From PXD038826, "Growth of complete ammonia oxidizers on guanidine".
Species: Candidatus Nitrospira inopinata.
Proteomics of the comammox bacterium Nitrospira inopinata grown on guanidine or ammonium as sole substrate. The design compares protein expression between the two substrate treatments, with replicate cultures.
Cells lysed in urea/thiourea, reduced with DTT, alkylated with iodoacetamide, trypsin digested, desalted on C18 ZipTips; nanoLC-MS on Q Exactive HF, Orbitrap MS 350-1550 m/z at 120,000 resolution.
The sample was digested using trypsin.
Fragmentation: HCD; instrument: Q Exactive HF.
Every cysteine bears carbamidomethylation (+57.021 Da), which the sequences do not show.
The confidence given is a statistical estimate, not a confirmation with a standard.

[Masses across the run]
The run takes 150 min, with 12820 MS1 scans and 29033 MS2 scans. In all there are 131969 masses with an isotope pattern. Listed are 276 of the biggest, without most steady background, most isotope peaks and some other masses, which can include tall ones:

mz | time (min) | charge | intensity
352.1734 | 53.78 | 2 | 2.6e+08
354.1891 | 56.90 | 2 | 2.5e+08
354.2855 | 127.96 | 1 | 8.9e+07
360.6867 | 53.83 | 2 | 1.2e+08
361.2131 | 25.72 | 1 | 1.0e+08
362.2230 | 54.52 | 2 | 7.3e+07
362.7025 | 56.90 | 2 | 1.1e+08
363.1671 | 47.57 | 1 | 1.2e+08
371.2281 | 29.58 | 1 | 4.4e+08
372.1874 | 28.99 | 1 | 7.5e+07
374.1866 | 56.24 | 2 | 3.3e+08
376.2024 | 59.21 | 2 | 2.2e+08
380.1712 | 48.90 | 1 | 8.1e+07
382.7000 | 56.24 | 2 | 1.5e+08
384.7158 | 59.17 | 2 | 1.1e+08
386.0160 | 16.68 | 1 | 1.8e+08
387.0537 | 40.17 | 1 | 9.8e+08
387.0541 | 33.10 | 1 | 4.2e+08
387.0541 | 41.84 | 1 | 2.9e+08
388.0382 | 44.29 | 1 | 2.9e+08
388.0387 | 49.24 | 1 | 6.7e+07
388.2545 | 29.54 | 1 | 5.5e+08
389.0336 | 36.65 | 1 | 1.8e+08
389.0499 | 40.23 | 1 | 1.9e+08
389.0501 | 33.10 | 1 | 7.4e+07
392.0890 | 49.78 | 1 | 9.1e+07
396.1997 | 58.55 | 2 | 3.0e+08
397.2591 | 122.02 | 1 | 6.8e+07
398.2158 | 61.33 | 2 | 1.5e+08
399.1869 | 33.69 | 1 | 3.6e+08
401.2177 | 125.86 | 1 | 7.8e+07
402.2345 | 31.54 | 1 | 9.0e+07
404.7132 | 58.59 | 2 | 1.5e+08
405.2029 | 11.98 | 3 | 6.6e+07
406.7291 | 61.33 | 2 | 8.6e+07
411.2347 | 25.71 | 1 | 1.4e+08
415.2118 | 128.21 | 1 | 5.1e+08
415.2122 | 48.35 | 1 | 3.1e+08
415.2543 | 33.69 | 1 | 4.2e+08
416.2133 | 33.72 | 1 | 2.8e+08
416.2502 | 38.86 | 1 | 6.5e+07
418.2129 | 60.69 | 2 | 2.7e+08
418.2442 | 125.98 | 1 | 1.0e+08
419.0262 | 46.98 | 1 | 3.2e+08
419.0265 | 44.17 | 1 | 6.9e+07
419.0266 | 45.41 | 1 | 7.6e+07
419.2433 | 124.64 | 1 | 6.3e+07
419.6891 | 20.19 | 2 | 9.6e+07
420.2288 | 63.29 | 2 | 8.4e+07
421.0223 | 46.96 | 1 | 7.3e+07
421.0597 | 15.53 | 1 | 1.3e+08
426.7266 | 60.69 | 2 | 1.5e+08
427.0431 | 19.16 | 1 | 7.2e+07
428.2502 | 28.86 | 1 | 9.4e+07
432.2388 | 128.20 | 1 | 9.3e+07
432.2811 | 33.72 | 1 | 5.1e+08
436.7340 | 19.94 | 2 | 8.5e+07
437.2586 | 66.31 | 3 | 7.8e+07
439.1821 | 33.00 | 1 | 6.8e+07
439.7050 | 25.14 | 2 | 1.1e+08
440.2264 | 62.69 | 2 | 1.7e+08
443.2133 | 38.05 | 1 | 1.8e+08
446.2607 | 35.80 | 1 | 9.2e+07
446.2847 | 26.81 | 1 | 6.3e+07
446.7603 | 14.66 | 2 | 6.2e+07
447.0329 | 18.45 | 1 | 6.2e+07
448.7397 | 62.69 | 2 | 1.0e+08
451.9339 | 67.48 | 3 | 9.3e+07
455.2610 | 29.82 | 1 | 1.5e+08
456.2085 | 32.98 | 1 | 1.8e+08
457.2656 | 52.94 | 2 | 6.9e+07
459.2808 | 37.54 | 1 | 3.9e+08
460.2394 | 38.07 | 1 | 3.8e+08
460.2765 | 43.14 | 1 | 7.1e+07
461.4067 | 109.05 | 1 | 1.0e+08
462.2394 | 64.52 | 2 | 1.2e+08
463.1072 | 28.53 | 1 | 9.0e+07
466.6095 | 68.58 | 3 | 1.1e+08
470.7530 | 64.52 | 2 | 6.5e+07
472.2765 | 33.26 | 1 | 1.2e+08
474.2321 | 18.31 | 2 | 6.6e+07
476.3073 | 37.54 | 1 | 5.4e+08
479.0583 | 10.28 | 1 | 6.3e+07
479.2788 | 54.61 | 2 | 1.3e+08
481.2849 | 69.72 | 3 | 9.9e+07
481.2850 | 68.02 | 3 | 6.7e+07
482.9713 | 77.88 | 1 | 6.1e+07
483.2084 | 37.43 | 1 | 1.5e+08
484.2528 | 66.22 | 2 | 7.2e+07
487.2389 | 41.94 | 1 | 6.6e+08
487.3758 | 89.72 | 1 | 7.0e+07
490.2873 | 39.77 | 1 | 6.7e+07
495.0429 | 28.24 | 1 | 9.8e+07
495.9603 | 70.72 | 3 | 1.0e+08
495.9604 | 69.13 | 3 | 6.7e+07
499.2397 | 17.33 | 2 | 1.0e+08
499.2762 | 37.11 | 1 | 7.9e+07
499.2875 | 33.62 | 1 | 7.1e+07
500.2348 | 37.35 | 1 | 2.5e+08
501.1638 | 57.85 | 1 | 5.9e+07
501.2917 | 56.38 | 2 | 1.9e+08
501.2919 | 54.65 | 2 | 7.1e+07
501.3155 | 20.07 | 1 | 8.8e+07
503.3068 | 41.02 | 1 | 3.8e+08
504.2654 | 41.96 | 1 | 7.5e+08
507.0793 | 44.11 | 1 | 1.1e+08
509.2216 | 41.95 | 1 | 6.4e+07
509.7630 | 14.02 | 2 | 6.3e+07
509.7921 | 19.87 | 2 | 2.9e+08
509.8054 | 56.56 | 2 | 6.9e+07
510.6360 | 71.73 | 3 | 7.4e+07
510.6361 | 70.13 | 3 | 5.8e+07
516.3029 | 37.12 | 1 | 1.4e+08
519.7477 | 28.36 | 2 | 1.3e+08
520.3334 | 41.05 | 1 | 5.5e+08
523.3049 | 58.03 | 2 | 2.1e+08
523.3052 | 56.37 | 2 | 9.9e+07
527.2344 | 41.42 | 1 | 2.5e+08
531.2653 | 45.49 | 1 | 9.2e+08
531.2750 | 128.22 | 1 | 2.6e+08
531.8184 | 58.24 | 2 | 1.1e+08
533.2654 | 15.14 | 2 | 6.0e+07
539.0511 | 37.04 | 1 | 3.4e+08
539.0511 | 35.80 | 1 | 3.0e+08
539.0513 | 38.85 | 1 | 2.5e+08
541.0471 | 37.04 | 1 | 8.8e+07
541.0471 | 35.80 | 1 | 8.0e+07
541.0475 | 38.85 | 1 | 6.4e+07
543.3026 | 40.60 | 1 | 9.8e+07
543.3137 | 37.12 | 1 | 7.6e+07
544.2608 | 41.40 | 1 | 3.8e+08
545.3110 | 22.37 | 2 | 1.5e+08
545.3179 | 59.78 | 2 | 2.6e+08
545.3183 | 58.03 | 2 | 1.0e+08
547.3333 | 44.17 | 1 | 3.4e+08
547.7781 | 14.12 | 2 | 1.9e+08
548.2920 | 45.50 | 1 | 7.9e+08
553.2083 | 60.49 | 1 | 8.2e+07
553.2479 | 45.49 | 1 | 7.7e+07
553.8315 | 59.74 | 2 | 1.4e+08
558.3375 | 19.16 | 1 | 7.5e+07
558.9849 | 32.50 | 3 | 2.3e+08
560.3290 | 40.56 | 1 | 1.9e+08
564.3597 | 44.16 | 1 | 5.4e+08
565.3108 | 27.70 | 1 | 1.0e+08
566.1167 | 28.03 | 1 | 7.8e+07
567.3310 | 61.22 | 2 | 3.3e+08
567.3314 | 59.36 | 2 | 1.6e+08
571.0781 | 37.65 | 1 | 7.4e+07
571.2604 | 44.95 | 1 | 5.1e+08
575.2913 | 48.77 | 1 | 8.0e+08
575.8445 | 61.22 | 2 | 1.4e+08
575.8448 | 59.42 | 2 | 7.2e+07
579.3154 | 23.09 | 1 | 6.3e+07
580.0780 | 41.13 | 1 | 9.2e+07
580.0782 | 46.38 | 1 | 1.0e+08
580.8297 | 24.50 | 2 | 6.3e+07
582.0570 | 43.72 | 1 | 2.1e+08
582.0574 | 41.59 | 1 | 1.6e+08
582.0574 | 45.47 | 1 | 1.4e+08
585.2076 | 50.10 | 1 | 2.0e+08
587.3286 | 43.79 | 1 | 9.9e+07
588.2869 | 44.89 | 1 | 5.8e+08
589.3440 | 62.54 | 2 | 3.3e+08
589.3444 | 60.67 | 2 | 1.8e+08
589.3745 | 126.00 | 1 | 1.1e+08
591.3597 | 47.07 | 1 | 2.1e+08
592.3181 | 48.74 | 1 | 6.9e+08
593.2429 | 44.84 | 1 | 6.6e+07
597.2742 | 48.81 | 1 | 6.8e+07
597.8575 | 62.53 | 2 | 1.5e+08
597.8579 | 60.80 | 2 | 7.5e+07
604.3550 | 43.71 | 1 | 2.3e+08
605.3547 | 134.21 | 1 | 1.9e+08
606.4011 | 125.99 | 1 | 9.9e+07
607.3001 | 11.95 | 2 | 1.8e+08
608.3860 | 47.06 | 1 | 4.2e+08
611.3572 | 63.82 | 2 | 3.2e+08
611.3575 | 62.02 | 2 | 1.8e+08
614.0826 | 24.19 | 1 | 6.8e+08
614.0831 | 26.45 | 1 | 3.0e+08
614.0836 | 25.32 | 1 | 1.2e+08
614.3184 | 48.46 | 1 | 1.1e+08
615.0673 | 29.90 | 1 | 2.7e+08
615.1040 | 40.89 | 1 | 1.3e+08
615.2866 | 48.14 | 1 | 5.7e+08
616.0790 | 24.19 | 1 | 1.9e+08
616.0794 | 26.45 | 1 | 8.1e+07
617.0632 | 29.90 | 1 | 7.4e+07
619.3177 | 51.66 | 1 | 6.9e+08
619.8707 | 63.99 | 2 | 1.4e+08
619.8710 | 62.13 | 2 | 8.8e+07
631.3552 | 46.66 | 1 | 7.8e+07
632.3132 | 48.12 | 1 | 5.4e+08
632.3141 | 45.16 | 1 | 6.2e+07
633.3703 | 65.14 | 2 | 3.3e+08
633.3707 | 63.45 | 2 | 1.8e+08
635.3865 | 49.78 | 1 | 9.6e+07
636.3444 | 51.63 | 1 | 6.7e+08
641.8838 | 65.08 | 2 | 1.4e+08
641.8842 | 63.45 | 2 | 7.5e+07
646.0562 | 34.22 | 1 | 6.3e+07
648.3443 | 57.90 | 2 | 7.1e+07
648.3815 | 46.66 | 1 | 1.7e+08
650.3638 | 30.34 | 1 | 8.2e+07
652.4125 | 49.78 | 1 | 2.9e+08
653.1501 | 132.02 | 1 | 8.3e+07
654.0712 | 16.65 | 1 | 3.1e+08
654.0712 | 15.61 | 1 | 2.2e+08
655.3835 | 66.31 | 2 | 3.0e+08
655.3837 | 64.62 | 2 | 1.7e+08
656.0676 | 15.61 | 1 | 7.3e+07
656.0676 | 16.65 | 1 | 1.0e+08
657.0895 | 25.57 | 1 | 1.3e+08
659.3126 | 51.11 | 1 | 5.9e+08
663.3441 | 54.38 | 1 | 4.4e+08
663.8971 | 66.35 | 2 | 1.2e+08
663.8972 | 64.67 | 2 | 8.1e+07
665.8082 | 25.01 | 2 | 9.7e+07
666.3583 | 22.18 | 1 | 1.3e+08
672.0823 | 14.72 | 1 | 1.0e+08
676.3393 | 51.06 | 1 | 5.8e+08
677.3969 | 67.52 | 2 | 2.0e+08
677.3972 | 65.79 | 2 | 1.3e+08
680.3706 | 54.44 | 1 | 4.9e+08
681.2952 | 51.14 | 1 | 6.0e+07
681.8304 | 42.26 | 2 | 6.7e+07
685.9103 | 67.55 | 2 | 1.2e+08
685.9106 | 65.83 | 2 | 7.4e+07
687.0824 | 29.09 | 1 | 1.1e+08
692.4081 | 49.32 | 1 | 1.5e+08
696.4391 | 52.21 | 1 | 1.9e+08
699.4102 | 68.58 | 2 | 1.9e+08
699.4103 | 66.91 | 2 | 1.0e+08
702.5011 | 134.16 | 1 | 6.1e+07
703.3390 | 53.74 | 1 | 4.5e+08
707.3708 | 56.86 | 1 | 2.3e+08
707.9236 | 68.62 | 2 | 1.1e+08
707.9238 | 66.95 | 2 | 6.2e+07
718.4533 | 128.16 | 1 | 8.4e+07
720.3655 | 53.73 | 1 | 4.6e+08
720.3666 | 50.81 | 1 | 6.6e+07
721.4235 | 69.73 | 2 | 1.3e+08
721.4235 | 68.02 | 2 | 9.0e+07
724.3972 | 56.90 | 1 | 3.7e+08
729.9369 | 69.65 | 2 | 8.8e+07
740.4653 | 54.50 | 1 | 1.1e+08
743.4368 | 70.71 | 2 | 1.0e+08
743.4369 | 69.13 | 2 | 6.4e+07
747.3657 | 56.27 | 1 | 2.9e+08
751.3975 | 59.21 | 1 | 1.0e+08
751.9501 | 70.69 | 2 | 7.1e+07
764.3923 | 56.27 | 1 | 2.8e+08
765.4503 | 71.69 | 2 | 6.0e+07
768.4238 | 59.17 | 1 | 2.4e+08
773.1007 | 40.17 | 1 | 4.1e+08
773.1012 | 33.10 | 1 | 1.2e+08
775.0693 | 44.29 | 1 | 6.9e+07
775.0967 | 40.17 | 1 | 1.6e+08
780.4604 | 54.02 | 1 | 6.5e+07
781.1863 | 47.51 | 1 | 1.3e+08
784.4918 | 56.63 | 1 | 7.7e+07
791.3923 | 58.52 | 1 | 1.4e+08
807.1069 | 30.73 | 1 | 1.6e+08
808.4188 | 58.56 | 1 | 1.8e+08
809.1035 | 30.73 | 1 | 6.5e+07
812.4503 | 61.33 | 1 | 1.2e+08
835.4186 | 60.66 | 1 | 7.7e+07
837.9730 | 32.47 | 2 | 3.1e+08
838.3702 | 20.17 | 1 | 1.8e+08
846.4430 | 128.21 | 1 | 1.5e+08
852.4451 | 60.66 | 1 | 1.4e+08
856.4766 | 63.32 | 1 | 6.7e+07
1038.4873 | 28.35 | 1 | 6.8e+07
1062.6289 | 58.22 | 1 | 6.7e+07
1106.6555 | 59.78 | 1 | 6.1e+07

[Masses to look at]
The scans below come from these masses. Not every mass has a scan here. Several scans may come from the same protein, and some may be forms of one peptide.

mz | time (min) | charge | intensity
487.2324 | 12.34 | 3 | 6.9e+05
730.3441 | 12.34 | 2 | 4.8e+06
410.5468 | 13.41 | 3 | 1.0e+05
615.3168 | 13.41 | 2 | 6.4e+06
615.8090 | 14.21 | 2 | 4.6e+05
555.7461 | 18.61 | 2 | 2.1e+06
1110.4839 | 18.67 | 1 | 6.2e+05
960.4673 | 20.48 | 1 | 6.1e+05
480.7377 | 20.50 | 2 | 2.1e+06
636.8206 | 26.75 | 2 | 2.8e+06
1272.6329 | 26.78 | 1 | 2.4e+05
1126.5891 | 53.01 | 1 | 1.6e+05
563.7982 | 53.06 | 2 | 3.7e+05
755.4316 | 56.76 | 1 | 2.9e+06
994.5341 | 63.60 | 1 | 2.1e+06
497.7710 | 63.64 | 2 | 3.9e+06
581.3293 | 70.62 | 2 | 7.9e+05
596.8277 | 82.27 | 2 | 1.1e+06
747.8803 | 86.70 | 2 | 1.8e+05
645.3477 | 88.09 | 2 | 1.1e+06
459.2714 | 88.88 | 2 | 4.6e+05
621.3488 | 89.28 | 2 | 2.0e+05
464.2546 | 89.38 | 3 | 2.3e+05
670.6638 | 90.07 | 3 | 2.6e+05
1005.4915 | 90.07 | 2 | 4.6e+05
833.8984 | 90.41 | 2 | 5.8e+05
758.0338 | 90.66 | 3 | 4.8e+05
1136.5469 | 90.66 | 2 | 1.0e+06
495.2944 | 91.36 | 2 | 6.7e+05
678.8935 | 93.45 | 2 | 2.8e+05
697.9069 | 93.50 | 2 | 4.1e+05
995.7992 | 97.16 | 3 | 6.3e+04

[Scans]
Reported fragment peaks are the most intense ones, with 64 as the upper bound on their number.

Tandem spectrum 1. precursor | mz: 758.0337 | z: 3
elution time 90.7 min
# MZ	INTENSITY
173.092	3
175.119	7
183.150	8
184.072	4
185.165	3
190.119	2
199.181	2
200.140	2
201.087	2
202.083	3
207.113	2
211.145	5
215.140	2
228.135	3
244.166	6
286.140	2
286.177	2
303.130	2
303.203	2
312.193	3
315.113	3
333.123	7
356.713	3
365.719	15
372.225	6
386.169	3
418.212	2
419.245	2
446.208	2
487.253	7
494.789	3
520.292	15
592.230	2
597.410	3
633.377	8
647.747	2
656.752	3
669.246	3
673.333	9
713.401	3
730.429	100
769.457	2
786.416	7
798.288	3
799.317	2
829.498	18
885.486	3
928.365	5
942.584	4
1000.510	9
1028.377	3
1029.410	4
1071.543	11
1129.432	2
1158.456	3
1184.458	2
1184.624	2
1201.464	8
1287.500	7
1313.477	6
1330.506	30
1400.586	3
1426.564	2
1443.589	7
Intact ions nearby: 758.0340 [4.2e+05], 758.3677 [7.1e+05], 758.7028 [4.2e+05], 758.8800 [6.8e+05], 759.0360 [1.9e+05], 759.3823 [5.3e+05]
Annotation:
175.12 → y1+
419.25 → y3+
520.29 → y4+
633.38 → y5+
730.43 → y6+
365.72 → y6++
829.50 → y7+
942.58 → y8+
202.08 → b2+
303.13 → b3+
799.32 → b7+
928.37 → b8+
1029.41 → b9+
1201.46 → b11+
1330.51 → b12+
1443.59 → b13+
713.40 → y6-NH3+
356.71 → y6-H2O++
184.07 → b2-H2O+
386.17 → b4-H2O+
592.23 → b11-H2O++
656.75 → b12-H2O++
173.09 → int AT
183.15 → int PL-CO
211.15 → int PL
215.14 → int LT
312.19 → int PLT
Ranked matches:
* (+43.01)-SATTEEHETGDEIVPLTLMR | fairly high

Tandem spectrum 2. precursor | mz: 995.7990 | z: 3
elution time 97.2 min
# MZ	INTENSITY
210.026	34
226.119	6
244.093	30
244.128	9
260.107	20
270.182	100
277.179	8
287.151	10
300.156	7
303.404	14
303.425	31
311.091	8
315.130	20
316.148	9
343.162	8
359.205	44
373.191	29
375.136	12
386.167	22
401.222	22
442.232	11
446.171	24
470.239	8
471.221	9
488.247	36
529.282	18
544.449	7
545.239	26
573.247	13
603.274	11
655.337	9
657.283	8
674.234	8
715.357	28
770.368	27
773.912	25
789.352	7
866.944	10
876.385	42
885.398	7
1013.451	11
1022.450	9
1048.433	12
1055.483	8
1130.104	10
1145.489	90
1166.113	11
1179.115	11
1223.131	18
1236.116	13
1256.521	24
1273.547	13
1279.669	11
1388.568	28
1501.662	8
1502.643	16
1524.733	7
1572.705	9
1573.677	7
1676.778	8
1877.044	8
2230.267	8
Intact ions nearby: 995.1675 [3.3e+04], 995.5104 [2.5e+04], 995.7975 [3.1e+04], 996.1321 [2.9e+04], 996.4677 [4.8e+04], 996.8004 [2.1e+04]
Annotation:
359.21 → y3+
488.25 → y4+
603.27 → y5+
789.35 → y6+
876.39 → y7+
1048.43 → y9+
1145.49 → y10+
573.25 → y10++
1273.55 → y11+
1388.57 → y12+
1501.66 → y13+
1572.71 → y14+
270.18 → b2+
401.22 → b3+
529.28 → b4+
715.36 → b5+
470.24 → y4-H2O+
471.22 → y4-NH3+
1256.52 → y11-NH3+
1013.45 → y19-NH3++
226.12 → int QP
244.09 → int DQ
260.11 → int MQ
300.16 → int ALD
343.16 → int PSTG
373.19 → int LMQ
446.17 → int GDSW
Ranked matches:
* (+43.01)-LLMQWIDPSTGQALDQPGDSWDEPSR | fairly high

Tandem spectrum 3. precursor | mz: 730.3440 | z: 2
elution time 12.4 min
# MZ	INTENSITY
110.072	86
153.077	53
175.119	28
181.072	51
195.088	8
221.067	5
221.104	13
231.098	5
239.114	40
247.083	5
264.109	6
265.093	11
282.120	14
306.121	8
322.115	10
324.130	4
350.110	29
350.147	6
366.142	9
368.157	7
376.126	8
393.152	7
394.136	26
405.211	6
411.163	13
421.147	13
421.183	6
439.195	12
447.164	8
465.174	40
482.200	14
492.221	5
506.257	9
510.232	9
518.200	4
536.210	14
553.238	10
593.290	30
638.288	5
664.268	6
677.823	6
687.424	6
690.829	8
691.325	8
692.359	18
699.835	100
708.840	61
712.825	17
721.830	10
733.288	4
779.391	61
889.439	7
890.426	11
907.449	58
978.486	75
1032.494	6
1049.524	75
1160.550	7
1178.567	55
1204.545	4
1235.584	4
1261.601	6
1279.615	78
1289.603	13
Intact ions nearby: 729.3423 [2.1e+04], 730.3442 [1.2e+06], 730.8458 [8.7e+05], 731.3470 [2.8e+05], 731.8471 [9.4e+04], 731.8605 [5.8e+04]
Annotation:
175.12 → y1+
405.21 → y3+
506.26 → y4+
593.29 → y5+
692.36 → y6+
779.39 → y7+
907.45 → y8+
978.49 → y9+
1049.52 → y10+
1178.57 → y11+
1279.62 → y12+
181.07 → b1+
282.12 → b2+
411.16 → b3+
482.20 → b4+
553.24 → b5+
889.44 → y8-H2O+
890.43 → y8-NH3+
1032.49 → y10-NH3+
1160.55 → y11-H2O+
1261.60 → y12-H2O+
264.11 → b2-H2O+
393.15 → b3-H2O+
664.27 → b6-NH3+
153.08 → a1+
721.83 → parent-NH3++
231.10 → int TE
110.07 → immonium H
Ranked matches:
* (+43.01)-HTEAAQSVSTTER | fairly high

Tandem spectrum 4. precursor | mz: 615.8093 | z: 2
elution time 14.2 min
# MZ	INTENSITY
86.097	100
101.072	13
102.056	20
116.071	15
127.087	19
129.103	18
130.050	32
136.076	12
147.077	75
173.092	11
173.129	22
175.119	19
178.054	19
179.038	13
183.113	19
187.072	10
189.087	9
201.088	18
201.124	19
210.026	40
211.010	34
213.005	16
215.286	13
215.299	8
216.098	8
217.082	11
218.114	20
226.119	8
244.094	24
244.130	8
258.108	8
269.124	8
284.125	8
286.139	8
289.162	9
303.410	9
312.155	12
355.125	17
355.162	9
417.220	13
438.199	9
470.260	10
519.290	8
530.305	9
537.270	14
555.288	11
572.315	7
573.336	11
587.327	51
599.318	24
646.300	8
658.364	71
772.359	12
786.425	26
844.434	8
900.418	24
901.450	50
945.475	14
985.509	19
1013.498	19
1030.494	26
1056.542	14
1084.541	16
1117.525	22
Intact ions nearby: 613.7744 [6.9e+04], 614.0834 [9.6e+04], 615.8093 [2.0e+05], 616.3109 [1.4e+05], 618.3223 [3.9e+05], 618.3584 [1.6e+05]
Annotation:
175.12 → y1+
289.16 → y2+
417.22 → y3+
530.31 → y4+
587.33 → y5+
658.36 → y6+
786.43 → y7+
901.45 → y8+
1030.49 → y9+
1117.53 → y10+
201.12 → b2+
183.11 → b2-H2O+
312.16 → b3-H2O+
173.13 → a2+
86.10 → immonium L/I
101.07 → immonium Q
102.06 → immonium E
Ranked matches:
* ISEN(+0.98)QAGLQNR | high

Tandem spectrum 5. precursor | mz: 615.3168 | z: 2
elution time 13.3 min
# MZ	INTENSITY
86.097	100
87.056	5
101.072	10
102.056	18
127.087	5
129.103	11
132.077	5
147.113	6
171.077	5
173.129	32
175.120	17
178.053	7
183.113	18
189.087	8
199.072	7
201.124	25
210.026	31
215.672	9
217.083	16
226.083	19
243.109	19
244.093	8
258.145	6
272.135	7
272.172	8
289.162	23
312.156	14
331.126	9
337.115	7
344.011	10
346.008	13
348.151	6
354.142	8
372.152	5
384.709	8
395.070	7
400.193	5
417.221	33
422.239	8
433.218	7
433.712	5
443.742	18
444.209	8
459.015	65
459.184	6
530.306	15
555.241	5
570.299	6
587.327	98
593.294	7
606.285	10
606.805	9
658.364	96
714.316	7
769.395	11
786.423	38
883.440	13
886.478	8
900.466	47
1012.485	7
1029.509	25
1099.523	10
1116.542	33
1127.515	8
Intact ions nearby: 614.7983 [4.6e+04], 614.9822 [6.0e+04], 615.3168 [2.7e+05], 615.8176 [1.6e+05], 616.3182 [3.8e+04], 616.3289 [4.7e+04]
Against scan 4, the neutral mass is about 0.99 Da lighter. Recurring here: scan 4's b2+, y1+, y2+, y3+, y4+, y5+, y6+ and y7+. Moved by the same mass: scan 4's y8+ to 900.47, y9+ to 1029.51, y10+ to 1116.54.
Annotation:
175.12 → y1+
289.16 → y2+
417.22 → y3+
530.31 → y4+
587.33 → y5+
658.36 → y6+
786.42 → y7+
900.47 → y8+
1029.51 → y9+
1116.54 → y10+
201.12 → b2+
444.21 → b4+
272.14 → y2-NH3+
400.19 → y3-NH3+
570.30 → y5-NH3+
769.40 → y7-NH3+
883.44 → y8-NH3+
1012.49 → y9-NH3+
1099.52 → y10-NH3+
183.11 → b2-H2O+
312.16 → b3-H2O+
555.24 → b5-NH3+
173.13 → a2+
606.81 → parent-NH3++
189.09 → int SE-CO
199.07 → int SE-H2O
217.08 → int SE
226.08 → int EN-H2O
243.11 → int NQ
244.09 → int EN
331.13 → int SEN
354.14 → int ENQ-H2O
372.15 → int ENQ
459.18 → int SENQ
86.10 → immonium L/I
87.06 → immonium N
101.07 → immonium Q
102.06 → immonium E
Ranked matches:
* ISENQAGLQNR | high

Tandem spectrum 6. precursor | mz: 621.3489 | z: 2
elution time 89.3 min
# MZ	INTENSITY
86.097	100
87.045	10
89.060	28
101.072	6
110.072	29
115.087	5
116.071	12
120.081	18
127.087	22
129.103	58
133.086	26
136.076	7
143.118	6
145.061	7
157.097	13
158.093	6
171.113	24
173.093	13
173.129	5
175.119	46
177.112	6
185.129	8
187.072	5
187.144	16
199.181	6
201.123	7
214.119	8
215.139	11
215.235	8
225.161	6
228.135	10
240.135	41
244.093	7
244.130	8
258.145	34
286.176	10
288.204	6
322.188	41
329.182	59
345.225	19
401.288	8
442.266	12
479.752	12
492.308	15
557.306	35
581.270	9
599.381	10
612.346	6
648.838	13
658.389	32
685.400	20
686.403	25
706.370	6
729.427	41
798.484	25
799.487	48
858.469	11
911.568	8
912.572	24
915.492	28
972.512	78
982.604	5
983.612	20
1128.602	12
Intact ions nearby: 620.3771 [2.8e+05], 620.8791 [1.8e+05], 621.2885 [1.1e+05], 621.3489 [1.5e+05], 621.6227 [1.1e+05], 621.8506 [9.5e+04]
Annotation:
175.12 → y1+
288.20 → y2+
401.29 → y3+
658.39 → y6+
729.43 → y7+
858.47 → y8+
915.49 → y9+
972.51 → y10+
1128.60 → y12+
171.11 → b2+
158.09 → y1-NH3+
143.12 → a2+
612.35 → parent-H2O++
214.12 → int GVG
244.09 → int GGE
86.10 → immonium L/I
Ranked matches:
* LGVGGEAGAELLR | high

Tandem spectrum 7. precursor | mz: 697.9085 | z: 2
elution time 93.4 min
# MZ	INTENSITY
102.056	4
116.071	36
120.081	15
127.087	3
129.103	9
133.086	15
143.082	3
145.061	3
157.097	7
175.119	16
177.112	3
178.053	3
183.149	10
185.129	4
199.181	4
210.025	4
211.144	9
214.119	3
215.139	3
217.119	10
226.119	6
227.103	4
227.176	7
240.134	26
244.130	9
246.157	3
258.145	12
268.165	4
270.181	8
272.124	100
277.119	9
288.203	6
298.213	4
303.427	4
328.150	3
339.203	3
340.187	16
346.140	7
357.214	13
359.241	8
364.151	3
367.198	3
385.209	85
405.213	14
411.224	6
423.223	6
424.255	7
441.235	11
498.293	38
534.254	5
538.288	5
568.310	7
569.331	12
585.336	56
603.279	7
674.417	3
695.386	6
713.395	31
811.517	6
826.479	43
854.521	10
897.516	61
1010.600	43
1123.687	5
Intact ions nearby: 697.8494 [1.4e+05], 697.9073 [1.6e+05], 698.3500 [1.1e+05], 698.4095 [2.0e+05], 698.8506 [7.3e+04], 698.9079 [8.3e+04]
Annotation:
175.12 → y1+
246.16 → y2+
359.24 → y3+
585.34 → y5+
713.40 → y6+
826.48 → y7+
897.52 → y8+
1010.60 → y9+
1123.69 → y10+
272.12 → b2+
385.21 → b3+
498.29 → b4+
569.33 → b5+
568.31 → y5-NH3+
695.39 → y6-H2O+
367.20 → b3-H2O+
244.13 → a2+
357.21 → a3+
185.13 → int LA
199.18 → int LL-CO
226.12 → int QP
227.10 → int PE
227.18 → int LL
298.21 → int LLA
339.20 → int LQP
340.19 → int PEI
411.22 → int PEIA
102.06 → immonium E
Ranked matches:
* (+43.01)-DLLLALQPEIAR | fairly high

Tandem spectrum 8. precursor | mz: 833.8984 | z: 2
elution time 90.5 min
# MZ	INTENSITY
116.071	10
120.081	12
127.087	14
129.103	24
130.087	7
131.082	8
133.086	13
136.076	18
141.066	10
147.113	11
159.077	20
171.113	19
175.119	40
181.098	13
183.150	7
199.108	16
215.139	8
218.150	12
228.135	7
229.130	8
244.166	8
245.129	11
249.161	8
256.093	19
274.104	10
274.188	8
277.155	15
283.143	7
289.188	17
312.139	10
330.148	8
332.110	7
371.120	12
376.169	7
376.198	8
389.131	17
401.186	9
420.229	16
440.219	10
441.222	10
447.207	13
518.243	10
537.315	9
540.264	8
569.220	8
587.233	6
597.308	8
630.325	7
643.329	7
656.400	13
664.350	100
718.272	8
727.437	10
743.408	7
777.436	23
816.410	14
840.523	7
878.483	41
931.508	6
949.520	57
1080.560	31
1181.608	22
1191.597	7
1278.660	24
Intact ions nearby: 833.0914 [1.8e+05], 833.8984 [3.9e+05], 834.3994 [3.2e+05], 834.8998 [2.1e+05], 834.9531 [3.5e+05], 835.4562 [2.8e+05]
Annotation:
147.11 → y1+
218.15 → y2+
289.19 → y3+
420.23 → y4+
664.35 → y6+
777.44 → y7+
878.48 → y8+
949.52 → y9+
1080.56 → y10+
1181.61 → y11+
1278.66 → y12+
159.08 → b2+
274.10 → b3+
389.13 → b4+
587.23 → b6+
718.27 → b7+
129.10 → y1-H2O+
130.09 → y1-NH3+
931.51 → y9-H2O+
141.07 → b2-H2O+
256.09 → b3-H2O+
371.12 → b4-H2O+
569.22 → b6-H2O+
131.08 → a2+
171.11 → int PT-CO
181.10 → int PT-H2O
199.11 → int PT
215.14 → int TL
245.13 → int PF
312.14 → int PTM-H2O
330.15 → int PTM
332.11 → int TDD
376.17 → int PFM
401.19 → int PTMA
447.21 → int PFMA
518.24 → int PFMAA
120.08 → immonium F
Ranked matches:
* GTDDPTMATLPFMAAK | high

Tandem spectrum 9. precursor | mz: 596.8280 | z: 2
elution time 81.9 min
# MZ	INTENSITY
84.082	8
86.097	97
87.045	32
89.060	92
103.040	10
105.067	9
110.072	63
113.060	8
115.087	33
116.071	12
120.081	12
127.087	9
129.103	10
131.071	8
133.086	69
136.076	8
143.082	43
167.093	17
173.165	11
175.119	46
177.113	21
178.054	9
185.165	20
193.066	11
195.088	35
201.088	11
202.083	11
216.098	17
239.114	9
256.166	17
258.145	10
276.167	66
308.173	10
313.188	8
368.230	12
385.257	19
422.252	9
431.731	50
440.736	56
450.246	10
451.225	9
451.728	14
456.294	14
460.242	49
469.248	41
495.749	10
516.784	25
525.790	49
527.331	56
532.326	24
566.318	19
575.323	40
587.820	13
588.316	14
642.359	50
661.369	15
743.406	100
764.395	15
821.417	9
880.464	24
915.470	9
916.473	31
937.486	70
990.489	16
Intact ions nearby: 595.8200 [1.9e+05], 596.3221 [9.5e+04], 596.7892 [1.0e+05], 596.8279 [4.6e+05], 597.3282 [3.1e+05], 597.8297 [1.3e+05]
Annotation:
175.12 → y1+
385.26 → y3+
456.29 → y4+
527.33 → y5+
642.36 → y6+
743.41 → y7+
880.46 → y8+
440.74 → y8++
937.49 → y9+
469.25 → y9++
525.79 → y10++
143.08 → b1+
256.17 → b2+
313.19 → b3+
450.25 → b4+
368.23 → y3-NH3+
431.73 → y8-H2O++
460.24 → y9-H2O++
516.78 → y10-H2O++
115.09 → a1+
422.25 → a4+
587.82 → parent-H2O++
588.32 → parent-NH3++
167.09 → int GH-CO
195.09 → int GH
239.11 → int HT
308.17 → int IGH
86.10 → immonium L/I
110.07 → immonium H
Ranked matches:
* (+43.01)-VIGHTDAAPIR | fairly high

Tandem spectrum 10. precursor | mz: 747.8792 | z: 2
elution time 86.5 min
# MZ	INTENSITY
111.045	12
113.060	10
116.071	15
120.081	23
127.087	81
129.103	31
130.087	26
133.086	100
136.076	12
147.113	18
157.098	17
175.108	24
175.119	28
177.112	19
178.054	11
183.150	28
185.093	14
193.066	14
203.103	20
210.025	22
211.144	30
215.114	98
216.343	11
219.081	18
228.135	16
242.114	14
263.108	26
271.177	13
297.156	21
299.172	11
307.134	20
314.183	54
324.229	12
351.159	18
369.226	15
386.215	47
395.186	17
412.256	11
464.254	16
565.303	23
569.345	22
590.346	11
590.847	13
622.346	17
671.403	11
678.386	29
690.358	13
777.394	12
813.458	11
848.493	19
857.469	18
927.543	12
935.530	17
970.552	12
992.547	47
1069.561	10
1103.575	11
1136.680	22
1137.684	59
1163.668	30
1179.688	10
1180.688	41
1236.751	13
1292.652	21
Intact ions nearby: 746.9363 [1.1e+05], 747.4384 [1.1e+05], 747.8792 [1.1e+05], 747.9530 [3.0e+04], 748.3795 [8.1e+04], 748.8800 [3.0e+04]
Annotation:
147.11 → y1+
464.25 → y4+
565.30 → y5+
678.39 → y6+
848.49 → y8+
935.53 → y9+
992.55 → y10+
1292.65 → y13+
203.10 → b2+
129.10 → y1-H2O+
130.09 → y1-NH3+
1103.58 → y11-NH3+
185.09 → b2-H2O+
242.11 → b3-H2O+
175.11 → a2+
Ranked matches:
* TTGDQGSGILTSMVK | high

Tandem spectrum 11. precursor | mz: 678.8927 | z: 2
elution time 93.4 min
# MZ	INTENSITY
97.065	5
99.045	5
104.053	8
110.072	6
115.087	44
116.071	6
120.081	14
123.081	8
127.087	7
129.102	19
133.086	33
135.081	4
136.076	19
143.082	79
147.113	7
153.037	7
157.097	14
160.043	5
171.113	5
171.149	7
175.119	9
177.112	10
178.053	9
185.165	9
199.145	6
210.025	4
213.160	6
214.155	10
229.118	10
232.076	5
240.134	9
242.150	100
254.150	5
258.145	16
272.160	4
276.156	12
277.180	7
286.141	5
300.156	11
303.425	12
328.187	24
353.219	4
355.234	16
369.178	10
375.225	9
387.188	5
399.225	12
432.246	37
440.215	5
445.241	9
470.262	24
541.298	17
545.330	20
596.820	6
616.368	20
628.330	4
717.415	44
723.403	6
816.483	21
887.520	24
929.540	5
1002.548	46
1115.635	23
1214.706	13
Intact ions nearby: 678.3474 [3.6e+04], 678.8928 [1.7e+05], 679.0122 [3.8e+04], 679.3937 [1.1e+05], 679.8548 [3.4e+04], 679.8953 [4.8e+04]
Annotation:
147.11 → y1+
276.16 → y2+
375.23 → y3+
432.25 → y4+
545.33 → y5+
616.37 → y6+
717.42 → y7+
816.48 → y8+
887.52 → y9+
1002.55 → y10+
1115.64 → y11+
1214.71 → y12+
143.08 → b1+
242.15 → b2+
355.23 → b3+
470.26 → b4+
541.30 → b5+
129.10 → y1-H2O+
258.15 → y2-H2O+
723.40 → b7-H2O+
115.09 → a1+
214.16 → a2+
157.10 → int GV
171.11 → int AV
185.17 → int VL-CO
213.16 → int VL
229.12 → int LD
254.15 → int AVT-H2O
272.16 → int AVT
286.14 → int DAV
300.16 → int LDA
328.19 → int VLD
387.19 → int DAVT
399.23 → int VLDA
Ranked matches:
* (+43.01)-VVLDAVTALGVEK | fairly high

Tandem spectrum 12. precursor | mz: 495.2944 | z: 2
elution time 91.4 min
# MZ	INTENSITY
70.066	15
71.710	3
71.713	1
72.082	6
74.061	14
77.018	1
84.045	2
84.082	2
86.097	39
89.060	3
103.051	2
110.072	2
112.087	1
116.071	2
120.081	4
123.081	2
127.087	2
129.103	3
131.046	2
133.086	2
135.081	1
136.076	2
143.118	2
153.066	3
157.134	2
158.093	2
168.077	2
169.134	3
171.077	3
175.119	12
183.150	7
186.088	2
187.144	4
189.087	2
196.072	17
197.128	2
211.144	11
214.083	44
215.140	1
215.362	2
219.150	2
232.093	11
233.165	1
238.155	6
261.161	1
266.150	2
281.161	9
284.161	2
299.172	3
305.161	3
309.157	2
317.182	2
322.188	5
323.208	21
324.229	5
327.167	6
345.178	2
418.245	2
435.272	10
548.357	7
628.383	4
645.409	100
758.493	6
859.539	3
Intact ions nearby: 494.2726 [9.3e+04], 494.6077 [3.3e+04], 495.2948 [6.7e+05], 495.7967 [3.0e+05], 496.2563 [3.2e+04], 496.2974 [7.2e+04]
Annotation:
175.12 → y1+
322.19 → y2+
435.27 → y3+
548.36 → y4+
645.41 → y5+
323.21 → y5++
758.49 → y6+
859.54 → y7+
131.05 → b1+
232.09 → b2+
345.18 → b3+
158.09 → y1-NH3+
305.16 → y2-NH3+
418.25 → y3-NH3+
628.38 → y5-NH3+
214.08 → b2-H2O+
327.17 → b3-H2O+
103.05 → a1+
317.18 → a3+
183.15 → int LP-CO
187.14 → int TL-CO
197.13 → int TL-H2O
211.14 → int LP
215.14 → int TL
233.17 → int LF-CO
261.16 → int LF
324.23 → int LPL
70.07 → immonium P
74.06 → immonium T
86.10 → immonium L/I
112.09 → immonium R-NH3
120.08 → immonium F
Ranked matches:
* (+43.01)-STLPLLFR | fairly high

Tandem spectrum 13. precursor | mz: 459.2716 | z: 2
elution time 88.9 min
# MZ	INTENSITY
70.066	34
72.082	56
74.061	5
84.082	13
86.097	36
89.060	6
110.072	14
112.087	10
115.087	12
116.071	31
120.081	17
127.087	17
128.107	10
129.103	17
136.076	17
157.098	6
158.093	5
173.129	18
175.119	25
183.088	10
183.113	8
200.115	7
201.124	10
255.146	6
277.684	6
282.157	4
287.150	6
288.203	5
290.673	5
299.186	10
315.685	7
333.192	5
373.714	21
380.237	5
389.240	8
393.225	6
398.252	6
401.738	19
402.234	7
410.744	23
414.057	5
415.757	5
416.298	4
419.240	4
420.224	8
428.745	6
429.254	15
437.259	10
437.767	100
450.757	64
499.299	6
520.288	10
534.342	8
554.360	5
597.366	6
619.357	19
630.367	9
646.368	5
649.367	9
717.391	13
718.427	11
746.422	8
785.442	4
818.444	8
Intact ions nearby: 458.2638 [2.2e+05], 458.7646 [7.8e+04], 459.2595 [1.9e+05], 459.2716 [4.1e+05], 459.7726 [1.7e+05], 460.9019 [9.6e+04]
Annotation: none made
Ranked matches: unidentified

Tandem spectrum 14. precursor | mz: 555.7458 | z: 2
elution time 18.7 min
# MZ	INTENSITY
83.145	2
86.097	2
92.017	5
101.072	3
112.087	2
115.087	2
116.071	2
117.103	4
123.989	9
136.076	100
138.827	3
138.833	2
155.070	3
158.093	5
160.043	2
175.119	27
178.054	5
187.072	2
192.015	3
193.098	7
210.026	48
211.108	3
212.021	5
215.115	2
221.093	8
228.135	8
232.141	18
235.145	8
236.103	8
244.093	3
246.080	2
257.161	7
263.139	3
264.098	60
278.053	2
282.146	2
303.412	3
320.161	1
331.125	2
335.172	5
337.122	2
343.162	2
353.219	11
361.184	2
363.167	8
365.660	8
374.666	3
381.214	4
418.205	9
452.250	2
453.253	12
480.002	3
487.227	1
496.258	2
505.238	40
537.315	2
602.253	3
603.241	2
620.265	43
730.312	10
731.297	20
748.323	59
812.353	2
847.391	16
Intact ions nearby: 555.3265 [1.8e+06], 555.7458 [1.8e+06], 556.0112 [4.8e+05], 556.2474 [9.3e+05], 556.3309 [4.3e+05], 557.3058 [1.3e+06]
Annotation:
175.12 → y1+
232.14 → y2+
361.18 → y3+
418.21 → y4+
505.24 → y5+
620.27 → y6+
748.32 → y7+
374.67 → y7++
847.39 → y8+
264.10 → b2+
363.17 → b3+
158.09 → y1-NH3+
215.12 → y2-NH3+
487.23 → y5-H2O+
602.25 → y6-H2O+
603.24 → y6-NH3+
730.31 → y7-H2O+
731.30 → y7-NH3+
365.66 → y7-H2O++
236.10 → a2+
335.17 → a3+
187.07 → int GE
228.14 → int VQ
235.15 → int YV-CO
244.09 → int QD
263.14 → int YV
331.13 → int QDS
343.16 → int VQD
101.07 → immonium Q
112.09 → immonium R-NH3
136.08 → immonium Y
Ranked matches:
* (+43.01)-GYVQDSGEGR | fairly high

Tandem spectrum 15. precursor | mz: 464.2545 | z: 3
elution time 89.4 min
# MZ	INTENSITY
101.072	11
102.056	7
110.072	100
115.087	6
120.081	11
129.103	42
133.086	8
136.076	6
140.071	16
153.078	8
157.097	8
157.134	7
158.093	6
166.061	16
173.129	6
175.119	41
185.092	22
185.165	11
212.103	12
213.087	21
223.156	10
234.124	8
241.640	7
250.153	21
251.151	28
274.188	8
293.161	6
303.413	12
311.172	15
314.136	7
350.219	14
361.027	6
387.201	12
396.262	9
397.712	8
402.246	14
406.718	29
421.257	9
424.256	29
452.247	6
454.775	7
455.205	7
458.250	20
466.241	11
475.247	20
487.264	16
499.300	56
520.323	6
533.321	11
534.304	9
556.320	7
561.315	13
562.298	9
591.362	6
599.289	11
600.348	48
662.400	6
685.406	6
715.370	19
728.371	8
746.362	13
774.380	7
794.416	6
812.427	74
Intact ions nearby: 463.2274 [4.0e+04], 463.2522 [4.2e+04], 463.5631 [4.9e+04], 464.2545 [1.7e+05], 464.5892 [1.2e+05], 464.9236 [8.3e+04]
Annotation:
175.12 → y1+
274.19 → y2+
402.25 → y3+
499.30 → y4+
250.15 → y4++
600.35 → y5+
715.37 → y6+
812.43 → y7+
406.72 → y7++
475.25 → y8++
158.09 → y1-NH3+
241.64 → y4-NH3++
794.42 → y7-H2O+
397.71 → y7-H2O++
466.24 → y8-H2O++
212.10 → b2-H2O+
213.09 → b2-NH3+
311.17 → b3-H2O+
424.26 → b4-H2O+
561.32 → b5-H2O+
562.30 → b5-NH3+
774.38 → b7-NH3+
387.20 → b7-H2O++
101.07 → a1+
458.25 → parent-H2O+++
223.16 → int IH-CO
251.15 → int IH
314.14 → int PDT
350.22 → int VIH
110.07 → immonium H
Ranked matches:
* QTVIHPDTPQVR | high

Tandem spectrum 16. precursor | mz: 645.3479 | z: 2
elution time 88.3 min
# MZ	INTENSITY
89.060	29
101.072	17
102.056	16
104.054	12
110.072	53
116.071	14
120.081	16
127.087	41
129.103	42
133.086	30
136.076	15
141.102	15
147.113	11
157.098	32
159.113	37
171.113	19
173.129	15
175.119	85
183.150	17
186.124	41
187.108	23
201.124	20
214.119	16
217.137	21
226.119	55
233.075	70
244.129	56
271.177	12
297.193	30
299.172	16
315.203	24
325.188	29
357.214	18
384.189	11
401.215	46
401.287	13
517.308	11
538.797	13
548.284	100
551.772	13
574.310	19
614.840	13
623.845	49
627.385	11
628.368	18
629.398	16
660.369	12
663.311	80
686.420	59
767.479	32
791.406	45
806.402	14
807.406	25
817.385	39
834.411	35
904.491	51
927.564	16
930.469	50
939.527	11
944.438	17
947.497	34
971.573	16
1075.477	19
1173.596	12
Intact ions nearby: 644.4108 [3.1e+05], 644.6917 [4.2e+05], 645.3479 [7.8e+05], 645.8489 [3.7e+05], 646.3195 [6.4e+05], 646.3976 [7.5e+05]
Annotation:
175.12 → y1+
401.22 → y3+
548.28 → y4+
663.31 → y5+
834.41 → y6+
947.50 → y7+
157.10 → b2+
244.13 → b3+
627.39 → b6+
384.19 → y3-NH3+
817.39 → y6-NH3+
930.47 → y7-NH3+
1173.60 → y10-NH3+
226.12 → b3-H2O+
325.19 → b4-H2O+
129.10 → a2+
357.21 → int GSVL
102.06 → immonium E
120.08 → immonium F
Ranked matches:
* VGSVLK(+43.01)DFPER | fairly high

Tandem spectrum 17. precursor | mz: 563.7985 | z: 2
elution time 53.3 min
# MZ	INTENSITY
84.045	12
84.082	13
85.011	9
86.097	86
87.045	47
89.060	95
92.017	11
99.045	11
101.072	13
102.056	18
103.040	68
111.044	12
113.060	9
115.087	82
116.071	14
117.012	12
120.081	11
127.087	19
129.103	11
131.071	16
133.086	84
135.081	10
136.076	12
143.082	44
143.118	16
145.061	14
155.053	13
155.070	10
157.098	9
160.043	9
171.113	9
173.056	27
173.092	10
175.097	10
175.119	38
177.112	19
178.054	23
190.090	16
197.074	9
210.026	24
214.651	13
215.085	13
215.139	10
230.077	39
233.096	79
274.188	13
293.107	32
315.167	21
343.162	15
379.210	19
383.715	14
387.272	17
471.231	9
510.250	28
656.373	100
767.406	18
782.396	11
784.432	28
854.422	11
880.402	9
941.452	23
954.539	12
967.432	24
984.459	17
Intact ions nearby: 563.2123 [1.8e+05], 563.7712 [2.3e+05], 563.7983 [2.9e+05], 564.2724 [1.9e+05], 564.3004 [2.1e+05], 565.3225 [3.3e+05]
Annotation:
175.12 → y1+
274.19 → y2+
387.27 → y3+
656.37 → y6+
784.43 → y7+
954.54 → y9+
173.06 → b1+
230.08 → b2+
343.16 → b3+
767.41 → y7-NH3+
383.72 → y7-H2O++
145.06 → a1+
315.17 → a3+
84.05 → immonium E-H2O
86.10 → immonium L/I
101.07 → immonium Q
102.06 → immonium E
Ranked matches:
* (+43.01)-EGIQPGDLVR | fairly high

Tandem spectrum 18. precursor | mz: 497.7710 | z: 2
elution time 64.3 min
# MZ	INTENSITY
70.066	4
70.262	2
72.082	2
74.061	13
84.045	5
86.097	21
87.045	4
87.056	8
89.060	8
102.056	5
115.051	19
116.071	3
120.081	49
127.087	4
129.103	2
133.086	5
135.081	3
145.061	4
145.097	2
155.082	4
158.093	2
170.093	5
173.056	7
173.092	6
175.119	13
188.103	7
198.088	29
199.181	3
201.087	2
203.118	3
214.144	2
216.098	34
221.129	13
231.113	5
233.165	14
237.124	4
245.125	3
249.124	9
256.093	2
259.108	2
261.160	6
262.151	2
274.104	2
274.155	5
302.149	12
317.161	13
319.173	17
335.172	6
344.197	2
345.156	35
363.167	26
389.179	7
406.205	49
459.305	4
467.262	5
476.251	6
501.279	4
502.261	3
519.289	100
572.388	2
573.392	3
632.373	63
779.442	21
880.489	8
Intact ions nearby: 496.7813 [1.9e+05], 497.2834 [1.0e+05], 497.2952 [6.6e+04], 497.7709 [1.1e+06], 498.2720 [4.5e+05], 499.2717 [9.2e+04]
Annotation:
175.12 → y1+
262.15 → y2+
319.17 → y3+
406.21 → y4+
519.29 → y5+
632.37 → y6+
779.44 → y7+
880.49 → y8+
115.05 → b1+
216.10 → b2+
363.17 → b3+
476.25 → b4+
158.09 → y1-NH3+
245.13 → y2-NH3+
302.15 → y3-NH3+
389.18 → y4-NH3+
501.28 → y5-H2O+
502.26 → y5-NH3+
198.09 → b2-H2O+
345.16 → b3-H2O+
87.06 → a1+
188.10 → a2+
335.17 → a3+
145.06 → int SG
221.13 → int TF-CO
231.11 → int TF-H2O
233.17 → int FI-CO
249.12 → int TF
261.16 → int FI
74.06 → immonium T
86.10 → immonium L/I
120.08 → immonium F
Ranked matches:
* (+43.01)-ATFIISGSR | fairly high

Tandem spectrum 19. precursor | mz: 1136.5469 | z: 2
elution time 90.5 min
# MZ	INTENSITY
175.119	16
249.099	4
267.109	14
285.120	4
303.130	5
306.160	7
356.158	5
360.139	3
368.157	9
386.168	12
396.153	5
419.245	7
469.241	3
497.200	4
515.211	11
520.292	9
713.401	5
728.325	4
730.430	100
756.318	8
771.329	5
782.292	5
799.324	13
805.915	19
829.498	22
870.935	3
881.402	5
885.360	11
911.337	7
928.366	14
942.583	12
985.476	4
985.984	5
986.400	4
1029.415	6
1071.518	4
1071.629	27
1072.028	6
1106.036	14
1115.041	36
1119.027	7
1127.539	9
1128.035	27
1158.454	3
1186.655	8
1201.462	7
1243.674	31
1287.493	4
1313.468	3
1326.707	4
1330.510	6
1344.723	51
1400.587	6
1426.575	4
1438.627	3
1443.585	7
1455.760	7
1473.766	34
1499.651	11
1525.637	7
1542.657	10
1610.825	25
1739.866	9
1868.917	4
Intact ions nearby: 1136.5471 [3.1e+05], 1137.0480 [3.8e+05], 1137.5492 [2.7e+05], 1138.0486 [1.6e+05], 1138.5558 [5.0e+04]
Same neutral mass as scan 1, in a different charge state and at about the same time. Shared peaks include that scan's b12+, b13+, y1+, y3+, y4+, y6+, y7+ and y8+.
Annotation:
175.12 → y1+
306.16 → y2+
419.25 → y3+
520.29 → y4+
730.43 → y6+
829.50 → y7+
942.58 → y8+
1071.63 → y9+
1186.66 → y10+
1243.67 → y11+
1344.72 → y12+
1473.77 → y13+
1610.83 → y14+
805.92 → y14++
1739.87 → y15+
1868.92 → y16+
985.48 → y17++
1071.52 → y19++
303.13 → b3+
799.32 → b7+
928.37 → b8+
1029.42 → b9+
1201.46 → b11+
1330.51 → b12+
1443.59 → b13+
1542.66 → b14+
713.40 → y6-NH3+
1326.71 → y12-H2O+
1455.76 → y13-H2O+
285.12 → b3-H2O+
386.17 → b4-H2O+
515.21 → b5-H2O+
771.33 → a7+
1127.54 → parent-H2O++
1128.04 → parent-NH3++
249.10 → int EH-H2O
267.11 → int EH
360.14 → int TEE
368.16 → int HET
396.15 → int EEH
497.20 → int TEEH
985.98 → y17++ isotope
1072.03 → y19++ isotope
Ranked matches:
* (+43.01)-SATTEEHETGDEIVPLTLMR | medium

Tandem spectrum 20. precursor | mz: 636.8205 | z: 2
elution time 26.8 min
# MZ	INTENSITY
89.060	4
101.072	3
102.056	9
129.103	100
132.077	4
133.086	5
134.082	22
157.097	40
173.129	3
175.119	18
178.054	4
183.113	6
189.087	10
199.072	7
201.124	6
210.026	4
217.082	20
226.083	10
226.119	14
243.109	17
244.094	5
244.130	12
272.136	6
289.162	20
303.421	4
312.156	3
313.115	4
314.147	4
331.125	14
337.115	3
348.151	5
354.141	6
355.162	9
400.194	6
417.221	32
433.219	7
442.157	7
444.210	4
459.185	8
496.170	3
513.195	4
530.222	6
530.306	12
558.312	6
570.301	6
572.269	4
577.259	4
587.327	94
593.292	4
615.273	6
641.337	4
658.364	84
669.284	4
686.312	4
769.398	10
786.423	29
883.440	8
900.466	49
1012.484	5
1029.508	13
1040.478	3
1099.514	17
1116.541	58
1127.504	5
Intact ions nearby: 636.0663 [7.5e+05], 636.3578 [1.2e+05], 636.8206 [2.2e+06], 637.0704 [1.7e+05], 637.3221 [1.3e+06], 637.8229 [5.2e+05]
Against scan 5, the neutral mass is about 43.01 Da heavier. The peaks in common include scan 5's y3+, y4+, y5+, y6+, y7+, y8+, y9+ and y10+. Moved by the same mass: that scan's b2+ to 244.13.
Annotation:
175.12 → y1+
289.16 → y2+
417.22 → y3+
530.31 → y4+
587.33 → y5+
658.36 → y6+
786.42 → y7+
900.47 → y8+
1029.51 → y9+
1116.54 → y10+
157.10 → b1+
244.13 → b2+
615.27 → b5+
686.31 → b6+
272.14 → y2-NH3+
400.19 → y3-NH3+
570.30 → y5-NH3+
641.34 → y6-NH3+
769.40 → y7-NH3+
883.44 → y8-NH3+
1012.48 → y9-NH3+
1099.51 → y10-NH3+
226.12 → b2-H2O+
355.16 → b3-H2O+
669.28 → b6-NH3+
129.10 → a1+
189.09 → int SE-CO
199.07 → int SE-H2O
217.08 → int SE
226.08 → int EN-H2O
243.11 → int NQ
244.09 → int EN
313.12 → int SEN-H2O
314.15 → int NQA
331.13 → int SEN
459.19 → int SENQ
101.07 → immonium Q
102.06 → immonium E
Ranked matches:
* (+43.01)-ISENQAGLQNR | fairly high

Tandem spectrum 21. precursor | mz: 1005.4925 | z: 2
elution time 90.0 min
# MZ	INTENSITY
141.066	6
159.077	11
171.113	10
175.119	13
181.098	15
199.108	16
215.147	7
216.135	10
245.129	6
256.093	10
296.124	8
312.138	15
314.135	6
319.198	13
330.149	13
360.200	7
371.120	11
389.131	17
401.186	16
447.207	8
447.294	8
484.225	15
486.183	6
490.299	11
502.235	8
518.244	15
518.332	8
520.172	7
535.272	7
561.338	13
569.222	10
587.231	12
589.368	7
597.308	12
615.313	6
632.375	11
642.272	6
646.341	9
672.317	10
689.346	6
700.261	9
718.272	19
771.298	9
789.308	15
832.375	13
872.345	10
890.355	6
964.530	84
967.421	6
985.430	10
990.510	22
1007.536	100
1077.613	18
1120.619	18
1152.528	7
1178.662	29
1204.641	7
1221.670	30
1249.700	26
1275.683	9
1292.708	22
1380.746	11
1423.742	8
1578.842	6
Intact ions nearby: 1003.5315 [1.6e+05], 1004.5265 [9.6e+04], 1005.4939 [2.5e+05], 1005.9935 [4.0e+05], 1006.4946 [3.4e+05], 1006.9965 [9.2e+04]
Against scan 8, this peptide measures about 343.19 Da heavier. Recurring here: scan 8's b2+, b4+, b6+ and b7+. Moved by the same mass: that scan's y1+ to 490.30 (y4+ here), y2+ to 561.34 (y5+ here), y3+ to 632.38 (y6+ here), y6+ to 1007.54 (y9+ here), y7+ to 1120.62 (y10+ here).
Annotation:
319.20 → y3+
490.30 → y4+
561.34 → y5+
632.38 → y6+
1007.54 → y9+
1120.62 → y10+
1221.67 → y11+
1292.71 → y12+
1423.74 → y13+
159.08 → b2+
389.13 → b4+
486.18 → b5+
587.23 → b6+
718.27 → b7+
789.31 → b8+
890.36 → b9+
990.51 → y9-NH3+
1204.64 → y11-NH3+
1275.68 → y12-NH3+
141.07 → b2-H2O+
256.09 → b3-H2O+
371.12 → b4-H2O+
569.22 → b6-H2O+
700.26 → b7-H2O+
771.30 → b8-H2O+
872.35 → b9-H2O+
985.43 → b10-H2O+
171.11 → int PT-CO
181.10 → int PT-H2O
199.11 → int PT
245.13 → int PF
296.12 → int DPT-H2O
312.14 → int PTM-H2O
314.14 → int DPT
330.15 → int PTM
401.19 → int PTMA
447.21 → int PFMA
502.24 → int PTMAT
518.24 → int PFMAA
689.35 → int PFMAAK(+43.01)
Ranked matches:
* GTDDPTMATLPFMAAK(+43.01)TAK | fairly high

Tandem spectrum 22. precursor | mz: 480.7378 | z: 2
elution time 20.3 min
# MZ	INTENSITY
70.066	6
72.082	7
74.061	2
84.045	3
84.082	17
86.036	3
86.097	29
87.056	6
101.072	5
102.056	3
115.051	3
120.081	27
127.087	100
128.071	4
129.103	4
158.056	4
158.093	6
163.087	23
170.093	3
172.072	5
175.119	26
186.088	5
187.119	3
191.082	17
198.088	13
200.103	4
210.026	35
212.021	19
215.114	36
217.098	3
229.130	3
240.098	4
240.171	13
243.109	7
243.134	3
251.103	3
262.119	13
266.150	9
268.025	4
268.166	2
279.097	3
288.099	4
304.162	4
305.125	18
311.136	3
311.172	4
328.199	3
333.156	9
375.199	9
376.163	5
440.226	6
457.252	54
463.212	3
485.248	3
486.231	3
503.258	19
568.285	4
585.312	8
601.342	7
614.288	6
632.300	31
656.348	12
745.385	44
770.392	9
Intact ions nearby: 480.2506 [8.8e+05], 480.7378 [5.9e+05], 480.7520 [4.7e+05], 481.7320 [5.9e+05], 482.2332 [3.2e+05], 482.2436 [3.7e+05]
Annotation:
175.12 → y1+
457.25 → y4+
229.13 → y4++
585.31 → y5+
656.35 → y6+
770.39 → y7+
191.08 → b1+
305.13 → b2+
376.16 → b3+
158.09 → y1-NH3+
440.23 → y4-NH3+
568.29 → y5-NH3+
288.10 → b2-NH3+
163.09 → a1+
70.07 → immonium P
84.05 → immonium Q-NH3
87.06 → immonium N
101.07 → immonium Q
120.08 → immonium F
Ranked matches:
* (+43.01)-FNAQPANR | fairly high

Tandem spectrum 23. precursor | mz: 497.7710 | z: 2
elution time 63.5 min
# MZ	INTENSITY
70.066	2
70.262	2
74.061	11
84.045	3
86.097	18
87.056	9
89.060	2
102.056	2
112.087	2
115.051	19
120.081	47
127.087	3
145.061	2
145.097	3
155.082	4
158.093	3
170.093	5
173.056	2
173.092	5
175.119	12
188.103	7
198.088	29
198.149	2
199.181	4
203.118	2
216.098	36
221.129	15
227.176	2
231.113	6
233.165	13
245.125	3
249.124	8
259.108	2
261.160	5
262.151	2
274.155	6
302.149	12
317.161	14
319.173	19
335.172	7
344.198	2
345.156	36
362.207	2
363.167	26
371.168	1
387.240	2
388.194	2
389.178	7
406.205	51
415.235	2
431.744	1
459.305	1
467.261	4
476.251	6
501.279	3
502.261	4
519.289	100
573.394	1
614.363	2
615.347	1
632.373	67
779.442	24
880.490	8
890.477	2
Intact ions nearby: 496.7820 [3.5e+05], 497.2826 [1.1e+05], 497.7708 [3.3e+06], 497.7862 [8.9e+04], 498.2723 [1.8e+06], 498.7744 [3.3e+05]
Same precursor as scan 18. The peaks in common include scan 18's y1+, y2+, y3+, y4+, y5+, y6+, y7+ and y8+.
Annotation:
175.12 → y1+
262.15 → y2+
319.17 → y3+
406.21 → y4+
519.29 → y5+
632.37 → y6+
779.44 → y7+
880.49 → y8+
115.05 → b1+
216.10 → b2+
363.17 → b3+
476.25 → b4+
158.09 → y1-NH3+
245.13 → y2-NH3+
302.15 → y3-NH3+
388.19 → y4-H2O+
389.18 → y4-NH3+
501.28 → y5-H2O+
502.26 → y5-NH3+
614.36 → y6-H2O+
615.35 → y6-NH3+
431.74 → y8-H2O++
198.09 → b2-H2O+
345.16 → b3-H2O+
87.06 → a1+
188.10 → a2+
335.17 → a3+
145.06 → int SG
199.18 → int II-CO
221.13 → int TF-CO
227.18 → int II
231.11 → int TF-H2O
233.17 → int FI-CO
249.12 → int TF
261.16 → int FI
344.20 → int TFI-H2O
362.21 → int TFI
74.06 → immonium T
86.10 → immonium L/I
112.09 → immonium R-NH3
120.08 → immonium F
Ranked matches:
* (+43.01)-ATFIISGSR | fairly high

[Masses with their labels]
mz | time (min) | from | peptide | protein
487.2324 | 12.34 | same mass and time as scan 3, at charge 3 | (+43.01)-HTEAAQSVSTTER | Dihydrolipoamide acetyltransferase component of pyruvate dehydrogenase complex (A0A0S4KWC8)
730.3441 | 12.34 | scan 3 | (+43.01)-HTEAAQSVSTTER | Dihydrolipoamide acetyltransferase component of pyruvate dehydrogenase complex (A0A0S4KWC8)
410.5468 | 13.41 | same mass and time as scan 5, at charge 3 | ISENQAGLQNR | OmpA-like domain-containing protein (A0A0S4KTJ3)
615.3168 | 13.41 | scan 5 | ISENQAGLQNR | OmpA-like domain-containing protein (A0A0S4KTJ3)
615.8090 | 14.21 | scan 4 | ISEN(+0.98)QAGLQNR | OmpA-like domain-containing protein (A0A0S4KTJ3)
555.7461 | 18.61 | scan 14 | (+43.01)-GYVQDSGEGR | yqeC
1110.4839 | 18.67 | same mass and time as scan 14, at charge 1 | (+43.01)-GYVQDSGEGR | yqeC
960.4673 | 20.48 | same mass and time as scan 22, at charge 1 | (+43.01)-FNAQPANR | Sulfatase-modifying factor enzyme-like domain-containing protein (A0A0S4KQG7)
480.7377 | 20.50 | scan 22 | (+43.01)-FNAQPANR | Sulfatase-modifying factor enzyme-like domain-containing protein (A0A0S4KQG7)
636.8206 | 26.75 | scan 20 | (+43.01)-ISENQAGLQNR | OmpA-like domain-containing protein (A0A0S4KTJ3)
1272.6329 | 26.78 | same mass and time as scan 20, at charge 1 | (+43.01)-ISENQAGLQNR | OmpA-like domain-containing protein (A0A0S4KTJ3)
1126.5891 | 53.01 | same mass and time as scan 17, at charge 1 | (+43.01)-EGIQPGDLVR | KOW domain-containing protein (A0A0S4KZD6)
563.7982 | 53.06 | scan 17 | (+43.01)-EGIQPGDLVR | KOW domain-containing protein (A0A0S4KZD6)
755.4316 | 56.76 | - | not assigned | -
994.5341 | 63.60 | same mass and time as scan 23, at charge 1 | (+43.01)-ATFIISGSR | Uncharacterized protein (A0A0S4KME0)
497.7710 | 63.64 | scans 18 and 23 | (+43.01)-ATFIISGSR | Uncharacterized protein (A0A0S4KME0)
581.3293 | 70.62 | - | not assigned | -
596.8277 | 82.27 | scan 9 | (+43.01)-VIGHTDAAPIR | OmpA-like domain-containing protein (A0A0S4KTJ3)
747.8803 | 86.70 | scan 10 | TTGDQGSGILTSMVK | moeA
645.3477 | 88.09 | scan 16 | VGSVLK(+43.01)DFPER | OmpA-like domain-containing protein (A0A0S4KTJ3)
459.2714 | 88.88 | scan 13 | not assigned | -
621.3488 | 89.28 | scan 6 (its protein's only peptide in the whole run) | LGVGGEAGAELLR | rpoD (rests on one peptide)
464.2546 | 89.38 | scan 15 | QTVIHPDTPQVR | rpmD
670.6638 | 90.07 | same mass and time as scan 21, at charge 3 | GTDDPTMATLPFMAAK(+43.01)TAK | Uncharacterized protein (A0A0S4KME0)
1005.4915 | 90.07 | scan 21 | GTDDPTMATLPFMAAK(+43.01)TAK | Uncharacterized protein (A0A0S4KME0)
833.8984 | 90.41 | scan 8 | GTDDPTMATLPFMAAK | Uncharacterized protein (A0A0S4KME0)
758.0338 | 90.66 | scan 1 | (+43.01)-SATTEEHETGDEIVPLTLMR | Dihydrolipoamide acetyltransferase component of pyruvate dehydrogenase complex (A0A0S4KWC8)
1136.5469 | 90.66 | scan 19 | (+43.01)-SATTEEHETGDEIVPLTLMR (uncertain) | Dihydrolipoamide acetyltransferase component of pyruvate dehydrogenase complex (A0A0S4KWC8), if the peptide is right
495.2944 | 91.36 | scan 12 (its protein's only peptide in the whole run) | (+43.01)-STLPLLFR | Uncharacterized protein (A0A0S4KSH7) (rests on one peptide)
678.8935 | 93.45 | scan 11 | (+43.01)-VVLDAVTALGVEK | moeA
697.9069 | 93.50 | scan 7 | (+43.01)-DLLLALQPEIAR | OmpA-like domain-containing protein (A0A0S4KTJ3)
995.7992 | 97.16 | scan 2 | (+43.01)-LLMQWIDPSTGQALDQPGDSWDEPSR | Metal-dependent carboxypeptidase (A0A0S4KQY7)

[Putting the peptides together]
- Scans 1 and 3: 2 peptides of Dihydrolipoamide acetyltransferase component of pyruvate dehydrogenase complex (NITINOP_0947, A0A0S4KWC8, Candidatus Nitrospira). These scans cover residues 160-192 of its 401 residues. Scan 19 may belong here too.
- Scans 4, 5, 7, 9, 16 and 20: 4 peptides of OmpA-like domain-containing protein (NITINOP_1633, A0A0S4KTJ3, Candidatus Nitrospira). These scans cover residues 87-97, 106-117, 157-167 and 171-181 of its 247 residues.
- Scans 8, 18, 21 and 23: 3 peptides of Uncharacterized protein (NITINOP_0637, A0A0S4KME0, Candidatus Nitrospira). These scans cover residues 2-29 of its 119 residues.
- Scans 10 and 11: 2 peptides of Molybdopterin molybdenumtransferase (moeA, A0A0S4KUD7, Candidatus Nitrospira). These scans cover residues 20-32 and 372-386 of its 434 residues.